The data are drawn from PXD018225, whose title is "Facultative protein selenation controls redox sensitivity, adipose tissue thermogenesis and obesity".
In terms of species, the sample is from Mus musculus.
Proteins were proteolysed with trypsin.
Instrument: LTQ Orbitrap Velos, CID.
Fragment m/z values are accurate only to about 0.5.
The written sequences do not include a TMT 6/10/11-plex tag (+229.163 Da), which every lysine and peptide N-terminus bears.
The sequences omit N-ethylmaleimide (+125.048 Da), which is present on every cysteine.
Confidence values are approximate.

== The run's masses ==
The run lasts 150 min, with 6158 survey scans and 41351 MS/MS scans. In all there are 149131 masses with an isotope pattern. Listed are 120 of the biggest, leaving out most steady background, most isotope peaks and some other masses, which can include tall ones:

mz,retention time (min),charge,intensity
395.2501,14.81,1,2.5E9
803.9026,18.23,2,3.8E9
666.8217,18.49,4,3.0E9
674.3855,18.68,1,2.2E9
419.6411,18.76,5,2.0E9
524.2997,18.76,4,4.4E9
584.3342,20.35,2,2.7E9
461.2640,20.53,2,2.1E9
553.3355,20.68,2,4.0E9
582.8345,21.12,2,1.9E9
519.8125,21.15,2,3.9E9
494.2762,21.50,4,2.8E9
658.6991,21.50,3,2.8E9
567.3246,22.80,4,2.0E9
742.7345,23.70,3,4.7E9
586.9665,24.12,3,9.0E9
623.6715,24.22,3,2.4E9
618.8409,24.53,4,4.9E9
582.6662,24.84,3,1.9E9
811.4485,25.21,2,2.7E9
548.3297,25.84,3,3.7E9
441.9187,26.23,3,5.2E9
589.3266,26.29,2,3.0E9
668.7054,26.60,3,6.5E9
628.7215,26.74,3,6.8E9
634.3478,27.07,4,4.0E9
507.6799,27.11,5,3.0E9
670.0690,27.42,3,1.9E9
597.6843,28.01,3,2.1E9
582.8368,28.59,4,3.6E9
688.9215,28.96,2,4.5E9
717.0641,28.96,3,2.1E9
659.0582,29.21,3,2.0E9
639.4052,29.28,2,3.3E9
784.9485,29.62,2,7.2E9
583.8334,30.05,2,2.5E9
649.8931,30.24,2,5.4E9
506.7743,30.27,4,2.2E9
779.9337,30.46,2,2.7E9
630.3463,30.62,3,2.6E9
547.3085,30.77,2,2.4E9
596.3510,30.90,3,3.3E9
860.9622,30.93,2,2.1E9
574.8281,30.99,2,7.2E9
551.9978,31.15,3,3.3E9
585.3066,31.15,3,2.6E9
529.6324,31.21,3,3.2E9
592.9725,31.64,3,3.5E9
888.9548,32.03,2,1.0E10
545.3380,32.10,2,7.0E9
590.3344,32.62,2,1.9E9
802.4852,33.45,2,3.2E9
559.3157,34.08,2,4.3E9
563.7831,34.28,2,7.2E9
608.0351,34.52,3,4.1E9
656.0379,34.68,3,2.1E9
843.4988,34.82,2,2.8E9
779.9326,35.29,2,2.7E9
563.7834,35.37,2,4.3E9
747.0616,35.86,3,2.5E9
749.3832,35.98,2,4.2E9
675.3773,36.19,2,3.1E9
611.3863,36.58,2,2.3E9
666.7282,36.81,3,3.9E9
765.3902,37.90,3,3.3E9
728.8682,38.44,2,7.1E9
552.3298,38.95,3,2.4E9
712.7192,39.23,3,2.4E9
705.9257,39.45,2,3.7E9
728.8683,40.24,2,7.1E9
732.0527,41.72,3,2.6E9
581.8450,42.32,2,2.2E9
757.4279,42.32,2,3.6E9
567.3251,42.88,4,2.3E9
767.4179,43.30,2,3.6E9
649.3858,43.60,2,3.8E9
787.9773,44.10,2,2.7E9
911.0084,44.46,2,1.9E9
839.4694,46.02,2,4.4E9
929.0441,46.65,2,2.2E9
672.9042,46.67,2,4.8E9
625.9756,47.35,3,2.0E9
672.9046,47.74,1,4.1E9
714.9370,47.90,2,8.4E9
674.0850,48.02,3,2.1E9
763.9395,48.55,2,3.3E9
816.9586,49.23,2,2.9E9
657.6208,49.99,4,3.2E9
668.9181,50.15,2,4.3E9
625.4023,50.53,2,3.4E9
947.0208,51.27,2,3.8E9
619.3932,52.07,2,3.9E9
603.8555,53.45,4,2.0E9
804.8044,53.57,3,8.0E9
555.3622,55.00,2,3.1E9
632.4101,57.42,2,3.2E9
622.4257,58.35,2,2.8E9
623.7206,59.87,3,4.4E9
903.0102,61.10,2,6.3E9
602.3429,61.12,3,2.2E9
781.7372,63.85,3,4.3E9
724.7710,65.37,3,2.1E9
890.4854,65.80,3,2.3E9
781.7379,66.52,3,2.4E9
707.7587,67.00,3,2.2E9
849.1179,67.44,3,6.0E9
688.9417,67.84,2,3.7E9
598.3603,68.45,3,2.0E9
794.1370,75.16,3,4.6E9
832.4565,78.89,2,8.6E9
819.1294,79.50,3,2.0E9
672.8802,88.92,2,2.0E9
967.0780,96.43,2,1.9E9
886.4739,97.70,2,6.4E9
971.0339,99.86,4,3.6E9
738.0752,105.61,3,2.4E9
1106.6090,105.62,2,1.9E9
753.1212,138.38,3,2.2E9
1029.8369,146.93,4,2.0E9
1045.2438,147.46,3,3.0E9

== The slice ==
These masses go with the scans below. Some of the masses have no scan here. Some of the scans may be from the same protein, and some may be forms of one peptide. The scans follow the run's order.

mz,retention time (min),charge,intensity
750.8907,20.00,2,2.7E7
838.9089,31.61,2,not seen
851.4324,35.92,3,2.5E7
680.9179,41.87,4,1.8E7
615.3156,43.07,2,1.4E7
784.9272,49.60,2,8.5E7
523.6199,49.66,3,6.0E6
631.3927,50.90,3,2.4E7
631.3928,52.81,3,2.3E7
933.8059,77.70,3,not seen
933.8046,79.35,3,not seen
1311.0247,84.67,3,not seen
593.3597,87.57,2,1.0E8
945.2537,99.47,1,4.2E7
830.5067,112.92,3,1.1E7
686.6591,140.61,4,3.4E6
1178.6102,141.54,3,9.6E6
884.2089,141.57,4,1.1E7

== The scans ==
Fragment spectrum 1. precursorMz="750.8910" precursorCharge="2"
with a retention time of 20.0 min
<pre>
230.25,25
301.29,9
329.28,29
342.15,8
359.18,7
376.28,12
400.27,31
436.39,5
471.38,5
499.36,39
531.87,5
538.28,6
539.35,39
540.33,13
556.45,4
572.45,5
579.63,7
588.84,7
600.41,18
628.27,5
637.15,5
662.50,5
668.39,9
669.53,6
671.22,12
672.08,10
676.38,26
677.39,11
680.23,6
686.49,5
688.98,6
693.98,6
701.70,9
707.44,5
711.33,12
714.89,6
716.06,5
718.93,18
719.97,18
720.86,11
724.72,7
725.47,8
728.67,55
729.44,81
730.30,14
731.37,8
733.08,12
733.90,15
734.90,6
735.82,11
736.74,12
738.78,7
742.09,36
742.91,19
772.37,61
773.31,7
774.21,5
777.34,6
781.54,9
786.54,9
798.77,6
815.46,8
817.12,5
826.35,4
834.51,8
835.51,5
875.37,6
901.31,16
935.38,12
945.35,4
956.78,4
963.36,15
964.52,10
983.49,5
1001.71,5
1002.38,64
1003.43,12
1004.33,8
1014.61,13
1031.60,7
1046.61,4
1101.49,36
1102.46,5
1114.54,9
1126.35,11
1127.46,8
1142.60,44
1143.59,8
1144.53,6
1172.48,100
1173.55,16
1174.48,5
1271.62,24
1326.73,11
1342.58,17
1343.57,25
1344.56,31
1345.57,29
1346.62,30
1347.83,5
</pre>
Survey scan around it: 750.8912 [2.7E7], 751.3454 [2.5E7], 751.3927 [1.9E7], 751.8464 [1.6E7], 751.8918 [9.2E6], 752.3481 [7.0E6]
What it could be:
- VAVTEGCQPSR (99%)
Protein: Filamin-B (Flnb, Q80X90)
What each peak is:
359.18 y3
772.37 y6
901.31 y7
1002.38 y8
1101.49 y9
1172.48 y10
329.28 b1
400.27 b2
499.36 b3
600.41 b4
729.44 b5
786.54 b6
1014.61 b7
1142.60 b8
1326.73 b10
342.15 y3-NH3
301.29 a1
471.38 a3
572.45 a4
1114.54 a8
742.09 precursor-H2O++
730.30 b5 isotope
773.31 y6 isotope
1003.43 y8 isotope
1102.46 y9 isotope
1143.59 b8 isotope
1173.55 y10 isotope

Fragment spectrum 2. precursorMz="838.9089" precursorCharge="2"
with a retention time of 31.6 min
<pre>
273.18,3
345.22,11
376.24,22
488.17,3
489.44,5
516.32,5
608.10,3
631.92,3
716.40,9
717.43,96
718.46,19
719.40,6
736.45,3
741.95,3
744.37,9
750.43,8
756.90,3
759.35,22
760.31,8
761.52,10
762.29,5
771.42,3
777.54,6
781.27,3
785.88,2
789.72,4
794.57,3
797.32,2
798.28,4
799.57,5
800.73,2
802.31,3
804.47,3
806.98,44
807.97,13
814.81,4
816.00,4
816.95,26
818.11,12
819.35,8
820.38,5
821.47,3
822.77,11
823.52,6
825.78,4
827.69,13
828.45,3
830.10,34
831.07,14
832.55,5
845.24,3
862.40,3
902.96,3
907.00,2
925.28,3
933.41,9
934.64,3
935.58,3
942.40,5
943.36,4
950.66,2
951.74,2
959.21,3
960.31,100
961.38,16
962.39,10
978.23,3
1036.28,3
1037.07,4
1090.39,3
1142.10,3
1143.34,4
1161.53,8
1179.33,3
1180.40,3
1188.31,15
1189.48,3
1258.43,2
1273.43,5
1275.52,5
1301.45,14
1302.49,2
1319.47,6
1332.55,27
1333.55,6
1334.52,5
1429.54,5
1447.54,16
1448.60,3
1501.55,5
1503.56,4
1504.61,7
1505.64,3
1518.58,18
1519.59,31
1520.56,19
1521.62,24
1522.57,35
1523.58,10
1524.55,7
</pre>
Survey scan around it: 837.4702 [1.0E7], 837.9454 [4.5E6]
What it could be:
- DGNCTDCIK (99%)
Protein: Mitochondrial import receptor subunit TOM34 (Tomm34, Q9CYG7)
What each peak is:
376.24 y1
489.44 y2
717.43 y3
933.41 y5
1161.53 y6
1275.52 y7
1332.55 y8
345.22 b1
516.32 b3
744.37 b4
845.24 b5
960.31 b6
1188.31 b7
1301.45 b8
942.40 b6-H2O
488.17 a3
830.10 precursor-H2O++
718.46 y3 isotope
961.38 b6 isotope
1189.48 b7 isotope
1302.49 b8 isotope
1333.55 y8 isotope

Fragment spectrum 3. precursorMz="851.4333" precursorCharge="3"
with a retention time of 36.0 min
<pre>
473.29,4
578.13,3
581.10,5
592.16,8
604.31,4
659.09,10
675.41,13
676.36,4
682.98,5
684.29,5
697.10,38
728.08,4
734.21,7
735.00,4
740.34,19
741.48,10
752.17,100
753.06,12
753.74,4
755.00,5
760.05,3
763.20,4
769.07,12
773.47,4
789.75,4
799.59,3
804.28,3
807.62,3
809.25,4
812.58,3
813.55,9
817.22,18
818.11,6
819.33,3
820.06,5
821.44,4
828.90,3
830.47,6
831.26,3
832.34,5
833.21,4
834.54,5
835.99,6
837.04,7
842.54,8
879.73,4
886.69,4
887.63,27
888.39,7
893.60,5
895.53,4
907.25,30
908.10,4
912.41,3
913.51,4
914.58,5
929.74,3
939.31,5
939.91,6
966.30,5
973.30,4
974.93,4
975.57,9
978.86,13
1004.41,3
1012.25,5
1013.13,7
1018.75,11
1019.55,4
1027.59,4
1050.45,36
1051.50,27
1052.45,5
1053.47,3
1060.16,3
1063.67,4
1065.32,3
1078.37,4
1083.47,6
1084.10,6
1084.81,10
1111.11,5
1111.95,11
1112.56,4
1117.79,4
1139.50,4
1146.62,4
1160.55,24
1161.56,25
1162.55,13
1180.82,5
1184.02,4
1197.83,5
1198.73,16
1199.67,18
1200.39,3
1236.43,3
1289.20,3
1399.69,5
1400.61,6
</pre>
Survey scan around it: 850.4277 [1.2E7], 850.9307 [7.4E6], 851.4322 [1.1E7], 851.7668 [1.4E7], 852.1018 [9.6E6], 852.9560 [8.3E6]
What it could be:
- TWSAPYDGERPPPEPNPLGSR (99%)
Protein: FHF complex subunit HOOK-interacting protein 1B (Fhip1b, Q3U2I3)
What each peak is:
740.34 y7
1160.55 y11
659.09 y12++
752.17 y14++
1018.75 y19++
1111.95 y20++
604.31 b3
675.41 b4
1050.45 b7
1236.43 b9
697.10 b10++
907.25 b14++
676.36 b4 isotope
741.48 y7 isotope
1051.50 b7 isotope

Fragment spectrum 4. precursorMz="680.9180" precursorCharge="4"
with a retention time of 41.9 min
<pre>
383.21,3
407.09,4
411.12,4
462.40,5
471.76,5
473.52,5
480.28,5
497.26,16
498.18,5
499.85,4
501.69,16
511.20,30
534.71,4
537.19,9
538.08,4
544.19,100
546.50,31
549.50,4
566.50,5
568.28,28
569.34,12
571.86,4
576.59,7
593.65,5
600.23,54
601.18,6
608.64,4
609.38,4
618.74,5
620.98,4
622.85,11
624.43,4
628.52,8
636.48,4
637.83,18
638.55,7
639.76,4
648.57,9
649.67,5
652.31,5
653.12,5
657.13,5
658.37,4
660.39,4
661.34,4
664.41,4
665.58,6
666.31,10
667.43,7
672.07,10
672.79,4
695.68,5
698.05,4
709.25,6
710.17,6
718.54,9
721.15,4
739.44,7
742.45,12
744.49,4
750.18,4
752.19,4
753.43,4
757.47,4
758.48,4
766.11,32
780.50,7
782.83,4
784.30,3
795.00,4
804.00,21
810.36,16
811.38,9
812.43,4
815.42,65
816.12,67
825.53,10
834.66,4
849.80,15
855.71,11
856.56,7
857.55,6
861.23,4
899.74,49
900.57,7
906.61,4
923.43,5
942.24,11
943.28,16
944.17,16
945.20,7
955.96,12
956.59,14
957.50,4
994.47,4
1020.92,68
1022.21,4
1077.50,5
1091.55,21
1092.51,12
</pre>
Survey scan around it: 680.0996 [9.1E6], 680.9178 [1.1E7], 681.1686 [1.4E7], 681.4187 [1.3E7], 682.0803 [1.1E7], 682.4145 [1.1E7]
What it could be: no reliable match

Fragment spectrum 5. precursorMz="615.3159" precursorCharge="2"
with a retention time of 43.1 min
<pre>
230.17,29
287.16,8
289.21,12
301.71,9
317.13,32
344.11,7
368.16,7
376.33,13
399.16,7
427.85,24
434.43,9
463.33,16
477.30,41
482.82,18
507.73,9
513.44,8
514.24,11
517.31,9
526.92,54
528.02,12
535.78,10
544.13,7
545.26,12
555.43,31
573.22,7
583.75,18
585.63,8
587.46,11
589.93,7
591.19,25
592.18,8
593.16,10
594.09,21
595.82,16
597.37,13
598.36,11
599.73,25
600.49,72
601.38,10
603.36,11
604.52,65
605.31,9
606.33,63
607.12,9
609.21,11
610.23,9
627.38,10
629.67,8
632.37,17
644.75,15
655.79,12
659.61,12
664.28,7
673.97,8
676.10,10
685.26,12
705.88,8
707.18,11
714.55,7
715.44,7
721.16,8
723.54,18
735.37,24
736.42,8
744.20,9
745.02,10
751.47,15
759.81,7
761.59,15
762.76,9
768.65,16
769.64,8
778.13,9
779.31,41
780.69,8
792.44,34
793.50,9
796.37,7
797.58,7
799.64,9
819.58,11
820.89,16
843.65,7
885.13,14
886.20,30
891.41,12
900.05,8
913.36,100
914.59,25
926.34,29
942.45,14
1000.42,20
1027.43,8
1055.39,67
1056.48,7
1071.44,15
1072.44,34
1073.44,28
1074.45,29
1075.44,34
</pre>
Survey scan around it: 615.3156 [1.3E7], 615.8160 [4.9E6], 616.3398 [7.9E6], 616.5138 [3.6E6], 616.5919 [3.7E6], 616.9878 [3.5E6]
What it could be:
- SPMSFFER (98%)
Protein: Multidrug resistance-associated protein 1 (Abcc1, O35379)
What each peak is:
685.26 y5
913.36 y7
317.13 b1
545.26 b3
779.31 b5
926.34 b6
1055.39 b7
287.16 y2-NH3
289.21 a1
517.31 a3
1027.43 a7
606.33 precursor-H2O++
1056.48 b7 isotope

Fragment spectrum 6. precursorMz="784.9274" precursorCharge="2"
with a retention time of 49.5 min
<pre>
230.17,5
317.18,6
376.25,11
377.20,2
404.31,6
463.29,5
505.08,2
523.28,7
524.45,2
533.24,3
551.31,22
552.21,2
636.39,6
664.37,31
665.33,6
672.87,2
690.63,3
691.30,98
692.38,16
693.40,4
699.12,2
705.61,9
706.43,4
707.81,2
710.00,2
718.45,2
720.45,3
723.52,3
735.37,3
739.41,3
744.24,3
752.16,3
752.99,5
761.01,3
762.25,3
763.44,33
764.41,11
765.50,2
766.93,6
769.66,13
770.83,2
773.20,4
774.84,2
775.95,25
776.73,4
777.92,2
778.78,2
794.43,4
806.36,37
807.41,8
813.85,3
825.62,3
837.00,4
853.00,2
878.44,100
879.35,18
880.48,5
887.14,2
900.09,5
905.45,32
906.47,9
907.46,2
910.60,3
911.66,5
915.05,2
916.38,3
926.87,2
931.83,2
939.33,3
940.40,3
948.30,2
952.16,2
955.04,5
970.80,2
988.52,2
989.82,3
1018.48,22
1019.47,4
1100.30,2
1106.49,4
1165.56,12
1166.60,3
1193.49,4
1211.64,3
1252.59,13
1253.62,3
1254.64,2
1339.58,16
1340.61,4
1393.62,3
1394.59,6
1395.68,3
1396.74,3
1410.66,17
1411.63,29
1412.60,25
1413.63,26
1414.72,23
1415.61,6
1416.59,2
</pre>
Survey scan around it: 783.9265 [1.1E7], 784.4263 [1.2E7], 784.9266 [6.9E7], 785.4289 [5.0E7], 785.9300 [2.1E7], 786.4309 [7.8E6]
What it could be:
- SSFLVDCSK (99%)
Protein: Filamin-B (Flnb, Q80X90)
What each peak is:
463.29 y2
691.30 y3
806.36 y4
905.45 y5
1018.48 y6
1165.56 y7
1252.59 y8
317.18 b1
551.31 b3
664.37 b4
763.44 b5
878.44 b6
1106.49 b7
1193.49 b8
533.24 b3-H2O
523.28 a3
636.39 a4
376.25 y1 or a2
775.95 precursor-H2O++
552.21 b3 isotope
665.33 b4 isotope
692.38 y3 isotope
764.41 b5 isotope
807.41 y4 isotope
879.35 b6 isotope
906.47 y5 isotope
1019.47 y6 isotope
1166.60 y7 isotope
1253.62 y8 isotope

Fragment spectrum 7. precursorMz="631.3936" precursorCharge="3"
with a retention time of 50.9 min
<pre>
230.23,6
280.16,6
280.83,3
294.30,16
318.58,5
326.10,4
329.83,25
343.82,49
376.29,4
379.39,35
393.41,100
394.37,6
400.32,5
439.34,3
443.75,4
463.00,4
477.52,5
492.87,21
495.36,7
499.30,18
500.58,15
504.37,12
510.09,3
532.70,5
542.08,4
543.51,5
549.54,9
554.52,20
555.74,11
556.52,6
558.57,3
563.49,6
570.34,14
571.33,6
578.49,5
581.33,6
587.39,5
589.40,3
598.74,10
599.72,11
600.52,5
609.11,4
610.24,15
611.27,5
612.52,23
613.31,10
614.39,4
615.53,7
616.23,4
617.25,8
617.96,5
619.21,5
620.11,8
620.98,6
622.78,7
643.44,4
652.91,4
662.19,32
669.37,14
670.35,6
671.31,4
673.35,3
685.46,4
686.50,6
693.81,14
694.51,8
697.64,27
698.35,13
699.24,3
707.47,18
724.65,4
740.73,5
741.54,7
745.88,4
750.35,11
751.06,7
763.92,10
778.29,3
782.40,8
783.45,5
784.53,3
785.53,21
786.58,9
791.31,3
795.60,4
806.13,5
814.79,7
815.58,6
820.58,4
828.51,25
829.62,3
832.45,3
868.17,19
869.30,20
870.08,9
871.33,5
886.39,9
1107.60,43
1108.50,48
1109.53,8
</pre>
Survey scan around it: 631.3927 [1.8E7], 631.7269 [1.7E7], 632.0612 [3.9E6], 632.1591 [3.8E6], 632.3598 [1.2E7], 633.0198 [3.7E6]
What it could be:
- KVVPCLVAPVAGR (99%)
Protein: Filamin-B (Flnb, Q80X90)
What each peak is:
499.30 y5
570.34 y6
669.37 y7
782.40 y8
1107.60 y10
554.52 y10++
587.39 b1
294.30 b1++
686.50 b2
343.82 b2++
785.53 b3
393.41 b3++
612.52 b6++
662.19 b7++
697.64 b8++
795.60 b10++
571.33 y6 isotope
670.35 y7 isotope
783.45 y8 isotope
786.58 b3 isotope

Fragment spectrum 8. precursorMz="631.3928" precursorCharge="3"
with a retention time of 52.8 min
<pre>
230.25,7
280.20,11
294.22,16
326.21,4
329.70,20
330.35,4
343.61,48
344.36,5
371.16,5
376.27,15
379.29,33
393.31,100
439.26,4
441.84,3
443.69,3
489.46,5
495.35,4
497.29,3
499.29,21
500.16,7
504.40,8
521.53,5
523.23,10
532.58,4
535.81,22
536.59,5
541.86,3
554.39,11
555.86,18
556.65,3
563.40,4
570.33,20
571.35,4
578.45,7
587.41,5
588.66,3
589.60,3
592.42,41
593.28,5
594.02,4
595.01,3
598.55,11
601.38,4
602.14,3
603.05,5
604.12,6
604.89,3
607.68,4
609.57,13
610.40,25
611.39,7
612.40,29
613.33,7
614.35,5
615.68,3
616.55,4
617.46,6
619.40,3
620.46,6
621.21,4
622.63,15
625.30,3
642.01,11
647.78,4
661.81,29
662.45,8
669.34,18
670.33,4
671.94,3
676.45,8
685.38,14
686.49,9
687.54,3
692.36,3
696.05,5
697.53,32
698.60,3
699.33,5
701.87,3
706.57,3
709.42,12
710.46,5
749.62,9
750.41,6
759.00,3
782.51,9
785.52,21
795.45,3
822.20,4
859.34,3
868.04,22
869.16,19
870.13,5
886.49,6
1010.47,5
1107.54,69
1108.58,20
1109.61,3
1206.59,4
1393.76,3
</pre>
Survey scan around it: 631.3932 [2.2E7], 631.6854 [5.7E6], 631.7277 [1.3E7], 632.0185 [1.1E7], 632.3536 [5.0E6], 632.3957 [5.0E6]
The same precursor as scan 7, but 2 min later. Recurring here: scan 7's b8++, b10++, y5, y6, y7, y8, y10 and y10++.
What it could be:
- KVVPCLVAPVAGR (99%)
Protein: Filamin-B (Flnb, Q80X90)
What each peak is:
499.29 y5
570.33 y6
669.34 y7
782.51 y8
1010.47 y9
1107.54 y10
554.39 y10++
1206.59 y11
587.41 b1
294.22 b1++
343.61 b2++
785.52 b3
393.31 b3++
555.86 b5++
612.40 b6++
661.81 b7++
1393.76 b8
697.53 b8++
795.45 b10++
500.16 y5 isotope
571.35 y6 isotope
670.33 y7 isotope
1108.58 y10 isotope

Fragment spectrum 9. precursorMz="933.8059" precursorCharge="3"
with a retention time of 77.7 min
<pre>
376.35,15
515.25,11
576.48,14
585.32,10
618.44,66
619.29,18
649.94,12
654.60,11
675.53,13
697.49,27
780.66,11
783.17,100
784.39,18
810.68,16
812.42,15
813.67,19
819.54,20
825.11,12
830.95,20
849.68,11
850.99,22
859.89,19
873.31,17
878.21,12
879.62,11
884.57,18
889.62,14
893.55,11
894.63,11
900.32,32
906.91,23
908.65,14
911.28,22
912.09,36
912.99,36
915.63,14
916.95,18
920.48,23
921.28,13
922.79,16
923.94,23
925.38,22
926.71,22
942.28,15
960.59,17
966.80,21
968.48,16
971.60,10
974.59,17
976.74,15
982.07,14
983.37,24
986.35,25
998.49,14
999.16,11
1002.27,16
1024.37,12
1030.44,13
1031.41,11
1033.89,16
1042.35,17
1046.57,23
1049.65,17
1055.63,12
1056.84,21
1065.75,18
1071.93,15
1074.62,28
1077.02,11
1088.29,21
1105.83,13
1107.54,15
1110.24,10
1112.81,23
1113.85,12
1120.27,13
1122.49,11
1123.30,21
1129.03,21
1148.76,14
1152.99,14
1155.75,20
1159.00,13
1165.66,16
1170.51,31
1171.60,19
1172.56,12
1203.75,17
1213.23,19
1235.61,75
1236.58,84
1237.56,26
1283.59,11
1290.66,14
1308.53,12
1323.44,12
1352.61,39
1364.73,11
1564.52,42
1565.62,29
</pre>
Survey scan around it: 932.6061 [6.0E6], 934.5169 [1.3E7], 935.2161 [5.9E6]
What it could be:
- N[Deamidated]GSCGVSYIAQEPGNYEVSIK (90%)
Protein: Filamin-B (Flnb, Q80X90)
What each peak is:
376.35 y1
576.48 y3
675.53 y4
1235.61 y9
618.44 y9++
1364.73 y10
920.48 y14++
873.31 b6
1123.30 b8
1236.58 b9
654.60 b10++
1564.52 b12
783.17 b12++
859.89 b14++
916.95 b15++
998.49 b16++
1237.56 b9 isotope
1565.62 b12 isotope

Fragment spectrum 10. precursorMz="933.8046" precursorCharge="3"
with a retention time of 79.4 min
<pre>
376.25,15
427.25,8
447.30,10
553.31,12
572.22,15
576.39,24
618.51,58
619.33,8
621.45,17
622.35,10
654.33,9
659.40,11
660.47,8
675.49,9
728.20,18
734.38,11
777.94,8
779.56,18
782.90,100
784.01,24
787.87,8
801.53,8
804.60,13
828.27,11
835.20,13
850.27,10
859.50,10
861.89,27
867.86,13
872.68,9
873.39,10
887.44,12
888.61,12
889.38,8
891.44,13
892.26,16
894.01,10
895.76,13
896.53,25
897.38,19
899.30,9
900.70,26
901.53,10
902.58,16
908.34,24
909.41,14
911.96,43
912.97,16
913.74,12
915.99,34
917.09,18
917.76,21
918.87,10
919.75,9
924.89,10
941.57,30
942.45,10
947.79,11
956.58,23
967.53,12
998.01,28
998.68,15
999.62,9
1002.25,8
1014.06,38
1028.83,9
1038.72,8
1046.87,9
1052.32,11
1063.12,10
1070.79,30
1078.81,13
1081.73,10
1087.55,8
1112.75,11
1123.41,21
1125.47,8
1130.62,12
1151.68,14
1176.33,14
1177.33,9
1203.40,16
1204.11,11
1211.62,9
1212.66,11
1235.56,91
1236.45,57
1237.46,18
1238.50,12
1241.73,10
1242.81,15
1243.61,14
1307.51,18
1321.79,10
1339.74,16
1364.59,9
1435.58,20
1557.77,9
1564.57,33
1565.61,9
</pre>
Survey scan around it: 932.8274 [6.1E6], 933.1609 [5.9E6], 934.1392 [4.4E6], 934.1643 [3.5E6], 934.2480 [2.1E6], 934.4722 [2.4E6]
Same precursor as scan 9, but 2 min later. Recurring here: scan 9's b10++, b12, y1, y3, y4, y9, y9++ and y10.
What it could be:
- N[Deamidated]GSCGVSYIAQEPGNYEVSIK (90%)
Protein: Filamin-B (Flnb, Q80X90)
What each peak is:
376.25 y1
576.39 y3
675.49 y4
967.53 y6
1235.56 y9
618.51 y9++
1364.59 y10
873.39 b6
1123.41 b8
1307.51 b10
654.33 b10++
1435.58 b11
1564.57 b12
1063.12 b17++
1212.66 b20++
782.90 b12++ or y12++
1565.61 b12 isotope

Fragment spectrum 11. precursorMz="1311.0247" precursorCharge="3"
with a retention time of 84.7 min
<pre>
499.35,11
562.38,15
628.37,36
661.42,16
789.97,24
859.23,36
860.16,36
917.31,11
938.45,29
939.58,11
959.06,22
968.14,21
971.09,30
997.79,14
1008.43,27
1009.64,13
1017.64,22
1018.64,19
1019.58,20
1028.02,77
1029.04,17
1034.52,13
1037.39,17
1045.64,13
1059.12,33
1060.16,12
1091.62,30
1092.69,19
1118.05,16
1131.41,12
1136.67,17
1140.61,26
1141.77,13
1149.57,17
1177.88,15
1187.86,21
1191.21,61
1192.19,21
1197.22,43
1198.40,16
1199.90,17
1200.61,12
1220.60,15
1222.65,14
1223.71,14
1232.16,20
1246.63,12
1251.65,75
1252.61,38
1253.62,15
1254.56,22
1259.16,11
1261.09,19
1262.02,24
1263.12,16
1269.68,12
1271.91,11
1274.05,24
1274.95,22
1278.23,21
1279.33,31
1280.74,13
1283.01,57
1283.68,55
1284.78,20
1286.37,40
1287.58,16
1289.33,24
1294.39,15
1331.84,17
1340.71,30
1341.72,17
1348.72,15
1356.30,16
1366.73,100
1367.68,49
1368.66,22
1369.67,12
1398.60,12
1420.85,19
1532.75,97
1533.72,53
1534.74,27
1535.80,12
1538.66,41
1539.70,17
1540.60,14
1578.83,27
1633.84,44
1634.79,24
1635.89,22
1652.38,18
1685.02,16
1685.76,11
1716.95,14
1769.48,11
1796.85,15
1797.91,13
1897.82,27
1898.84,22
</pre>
What it could be:
- GLVEPVNVVDN[Deamidated]GDGTHTVTYTPSQEGPYIVSVK (98%)
Protein: Filamin-B (Flnb, Q80X90)
What each peak is:
562.38 y3
661.42 y4
1034.52 y7
1091.62 y8
1220.60 y9
1348.72 y10
1532.75 y12
1633.84 y13
1796.85 y14
1897.82 y15
1118.05 y18++
1197.22 y20++
1254.56 y21++
1283.01 y22++
1340.71 y23++
1398.60 y24++
1652.38 y29++
1716.95 y30++
499.35 b3
628.37 b4
938.45 b7
1136.67 b9
1251.65 b10
1366.73 b11
1538.66 b13
917.31 b16++
968.14 b17++
1017.64 b18++
1149.57 b20++
1356.30 b24++
1420.85 b25++
1685.76 b30++
1019.58 b8-H2O
959.06 b17-H2O++
1008.43 b18-H2O++
1059.12 b19-H2O++
1140.61 b20-H2O++
1191.21 b21-H2O++
1769.48 b32-H2O++
1223.71 a10
939.58 b7 isotope
1092.69 y8 isotope
1252.61 b10 isotope
1367.68 b11 isotope
1533.72 y12 isotope
1539.70 b13 isotope
1634.79 y13 isotope
1797.91 y14 isotope
1898.84 y15 isotope

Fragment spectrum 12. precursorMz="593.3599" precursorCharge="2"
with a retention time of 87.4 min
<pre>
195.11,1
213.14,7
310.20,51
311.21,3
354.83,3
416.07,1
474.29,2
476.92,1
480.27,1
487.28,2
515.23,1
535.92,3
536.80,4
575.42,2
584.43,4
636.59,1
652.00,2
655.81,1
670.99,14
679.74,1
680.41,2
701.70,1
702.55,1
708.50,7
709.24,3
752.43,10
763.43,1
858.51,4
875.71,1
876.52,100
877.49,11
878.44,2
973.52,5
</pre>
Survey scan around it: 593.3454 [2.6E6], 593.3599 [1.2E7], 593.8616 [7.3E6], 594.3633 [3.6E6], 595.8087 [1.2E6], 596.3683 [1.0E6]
What it could be:
- FTIATLPPP (80%)
Protein: Proteasome subunit beta type-6 (Psmb6, Q60692), if the peptide is right
What each peak is:
213.14 y2
310.20 y3
708.50 y7
763.43 b5
876.52 b6
973.52 b7
858.51 b6-H2O
584.43 precursor-H2O++
877.49 b6 isotope

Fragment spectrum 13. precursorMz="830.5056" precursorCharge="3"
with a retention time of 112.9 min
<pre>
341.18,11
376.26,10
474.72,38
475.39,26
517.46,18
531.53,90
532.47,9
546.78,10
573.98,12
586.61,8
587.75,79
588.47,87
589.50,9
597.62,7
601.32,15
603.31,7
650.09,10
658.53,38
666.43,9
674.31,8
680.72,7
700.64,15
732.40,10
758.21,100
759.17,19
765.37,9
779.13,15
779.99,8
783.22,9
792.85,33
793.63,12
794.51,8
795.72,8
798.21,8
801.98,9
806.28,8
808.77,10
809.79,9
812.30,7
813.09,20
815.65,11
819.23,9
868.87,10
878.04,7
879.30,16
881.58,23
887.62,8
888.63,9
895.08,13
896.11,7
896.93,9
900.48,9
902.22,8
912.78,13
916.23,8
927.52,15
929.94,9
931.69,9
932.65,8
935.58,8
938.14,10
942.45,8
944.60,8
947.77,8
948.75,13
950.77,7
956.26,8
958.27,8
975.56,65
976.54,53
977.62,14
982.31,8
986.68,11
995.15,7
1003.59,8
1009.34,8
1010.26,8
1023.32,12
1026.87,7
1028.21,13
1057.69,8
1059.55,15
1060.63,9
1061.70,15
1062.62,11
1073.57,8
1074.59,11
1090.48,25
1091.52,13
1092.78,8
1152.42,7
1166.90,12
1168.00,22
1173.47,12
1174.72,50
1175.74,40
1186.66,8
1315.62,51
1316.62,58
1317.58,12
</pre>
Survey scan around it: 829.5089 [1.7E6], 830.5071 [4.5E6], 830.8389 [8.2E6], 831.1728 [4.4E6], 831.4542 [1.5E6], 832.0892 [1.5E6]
What it could be:
- FKITIIPQDPVLFSGSLR (99%)
Protein: Multidrug resistance-associated protein 1 (Abcc1, O35379)
What each peak is:
666.43 y6
975.56 y9
1090.48 y10
1315.62 y12
658.53 y12++
474.72 b4++
1061.70 b5
531.53 b5++
1174.72 b6
587.75 b6++
758.21 b9++
912.78 b12++
1092.78 b16-H2O++
1062.62 b5 isotope
1091.52 y10 isotope
1175.74 b6 isotope

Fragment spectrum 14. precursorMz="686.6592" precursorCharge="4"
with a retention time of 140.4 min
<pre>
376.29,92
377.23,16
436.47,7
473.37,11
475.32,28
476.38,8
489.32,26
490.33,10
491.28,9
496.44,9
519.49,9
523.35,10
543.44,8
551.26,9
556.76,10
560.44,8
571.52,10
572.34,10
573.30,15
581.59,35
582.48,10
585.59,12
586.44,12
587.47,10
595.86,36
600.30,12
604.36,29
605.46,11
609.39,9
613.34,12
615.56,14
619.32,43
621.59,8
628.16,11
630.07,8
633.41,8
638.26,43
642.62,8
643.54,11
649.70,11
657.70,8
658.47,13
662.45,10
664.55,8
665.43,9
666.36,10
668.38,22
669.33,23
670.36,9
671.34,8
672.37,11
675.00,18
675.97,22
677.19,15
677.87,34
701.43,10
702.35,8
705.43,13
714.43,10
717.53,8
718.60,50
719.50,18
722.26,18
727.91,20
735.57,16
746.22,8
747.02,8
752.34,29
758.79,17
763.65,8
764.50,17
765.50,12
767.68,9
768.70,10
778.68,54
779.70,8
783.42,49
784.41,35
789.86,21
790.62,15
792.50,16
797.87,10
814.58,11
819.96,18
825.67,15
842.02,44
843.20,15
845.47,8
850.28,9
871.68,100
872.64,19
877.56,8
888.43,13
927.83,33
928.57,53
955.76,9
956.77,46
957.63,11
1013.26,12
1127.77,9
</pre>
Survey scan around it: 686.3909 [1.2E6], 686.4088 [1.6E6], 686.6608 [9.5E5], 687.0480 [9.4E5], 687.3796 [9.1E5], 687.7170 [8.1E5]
What it could be:
- QIKQEVEELWIGLNDLK as its M+1 isotope (98%)
Protein: C-type mannose receptor 2 (Mrc2, Q64449)
What each peak is:
376.29 y1
489.32 y2
604.36 y3
718.60 y4
543.44 b5++
657.70 b7++
778.68 b9++
871.68 b10++
927.83 b11++
1013.26 b13++
701.43 y4-NH3
956.77 b12++ or b4
1127.77 b15++ or y15-H2O++
377.23 y1 isotope
490.33 y2 isotope
605.46 y3 isotope
719.50 y4 isotope

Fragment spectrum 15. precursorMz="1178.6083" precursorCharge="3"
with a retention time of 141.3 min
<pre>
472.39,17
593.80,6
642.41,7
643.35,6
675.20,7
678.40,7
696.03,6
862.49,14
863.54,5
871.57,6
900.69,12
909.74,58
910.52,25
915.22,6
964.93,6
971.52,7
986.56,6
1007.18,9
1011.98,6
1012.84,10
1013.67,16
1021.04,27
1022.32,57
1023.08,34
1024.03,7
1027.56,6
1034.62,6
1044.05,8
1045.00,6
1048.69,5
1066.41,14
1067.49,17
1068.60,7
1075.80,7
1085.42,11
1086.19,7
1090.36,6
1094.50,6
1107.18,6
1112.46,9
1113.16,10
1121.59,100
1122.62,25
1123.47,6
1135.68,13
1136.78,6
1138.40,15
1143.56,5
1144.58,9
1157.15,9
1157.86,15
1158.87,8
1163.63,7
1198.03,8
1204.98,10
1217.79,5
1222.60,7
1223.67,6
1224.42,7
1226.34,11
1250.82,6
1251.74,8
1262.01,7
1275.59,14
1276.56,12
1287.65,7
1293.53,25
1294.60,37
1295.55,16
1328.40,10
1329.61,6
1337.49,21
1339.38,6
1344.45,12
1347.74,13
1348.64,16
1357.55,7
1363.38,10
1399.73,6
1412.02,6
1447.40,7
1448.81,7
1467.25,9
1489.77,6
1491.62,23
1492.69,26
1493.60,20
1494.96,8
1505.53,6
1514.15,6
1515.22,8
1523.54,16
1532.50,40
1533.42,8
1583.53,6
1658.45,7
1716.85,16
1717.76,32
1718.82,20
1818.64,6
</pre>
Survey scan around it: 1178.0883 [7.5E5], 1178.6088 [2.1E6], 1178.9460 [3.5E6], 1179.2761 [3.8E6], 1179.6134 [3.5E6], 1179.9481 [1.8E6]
What it could be:
- LFSYMYSTAPTPQPGTGGTPLAGFGYGLPISR (90%)
Protein: [Pyruvate dehydrogenase (acetyl-transferring)] kinase isozyme 2, mitochondrial (Pdk2, Q9JK42)
What each peak is:
642.41 y6
862.49 y8
1066.41 y10
1347.74 y13
1448.81 y14
909.74 y19++
1022.32 y21++
871.57 b5
1121.59 b7
1222.60 b8
1293.53 b9
1491.62 b11
1716.85 b13
986.56 b16++
900.69 y19-H2O++
1275.59 b9-H2O
472.39 y4 or b2-H2O
863.54 y8 isotope
1122.62 b7 isotope
1223.67 b8 isotope
1276.56 b9-H2O isotope
1492.69 b11 isotope

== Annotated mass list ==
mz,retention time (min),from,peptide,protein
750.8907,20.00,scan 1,VAVTEGCQPSR,Flnb
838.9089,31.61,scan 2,DGNCTDCIK,Tomm34
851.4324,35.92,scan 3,TWSAPYDGERPPPEPNPLGSR,Fhip1b
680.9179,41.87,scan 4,no label,-
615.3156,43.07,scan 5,SPMSFFER,Abcc1
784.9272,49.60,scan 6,SSFLVDCSK,Flnb
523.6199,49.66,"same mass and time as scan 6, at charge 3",SSFLVDCSK,Flnb
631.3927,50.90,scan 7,KVVPCLVAPVAGR,Flnb
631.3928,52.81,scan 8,KVVPCLVAPVAGR,Flnb
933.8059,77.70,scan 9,N[Deamidated]GSCGVSYIAQEPGNYEVSIK,Flnb
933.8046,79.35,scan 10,N[Deamidated]GSCGVSYIAQEPGNYEVSIK,Flnb
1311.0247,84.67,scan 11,GLVEPVNVVDN[Deamidated]GDGTHTVTYTPSQEGPYIVSVK,Flnb
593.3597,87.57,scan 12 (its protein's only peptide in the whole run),FTIATLPPP (uncertain),"Psmb6, if the peptide is right (rests on one peptide)"
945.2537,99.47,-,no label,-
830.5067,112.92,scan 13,FKITIIPQDPVLFSGSLR,Abcc1
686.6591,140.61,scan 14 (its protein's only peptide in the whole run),QIKQEVEELWIGLNDLK as its M+1 isotope,Mrc2 (rests on one peptide)
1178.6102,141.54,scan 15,LFSYMYSTAPTPQPGTGGTPLAGFGYGLPISR,Pdk2
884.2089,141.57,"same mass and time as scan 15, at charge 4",LFSYMYSTAPTPQPGTGGTPLAGFGYGLPISR,Pdk2

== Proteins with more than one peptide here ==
- Scans 1, 6, 7, 8, 9, 10 and 11: 5 peptides of Filamin-B (Flnb, Q80X90). These scans cover residues 987-999, 1320-1330, 1464-1496, 2245-2265 and 2531-2539 of its 2602 residues.
- Scans 5 and 13: 2 peptides of Multidrug resistance-associated protein 1 (Abcc1, O35379). These scans cover residues 1056-1063 and 1365-1382 of its 1528 residues.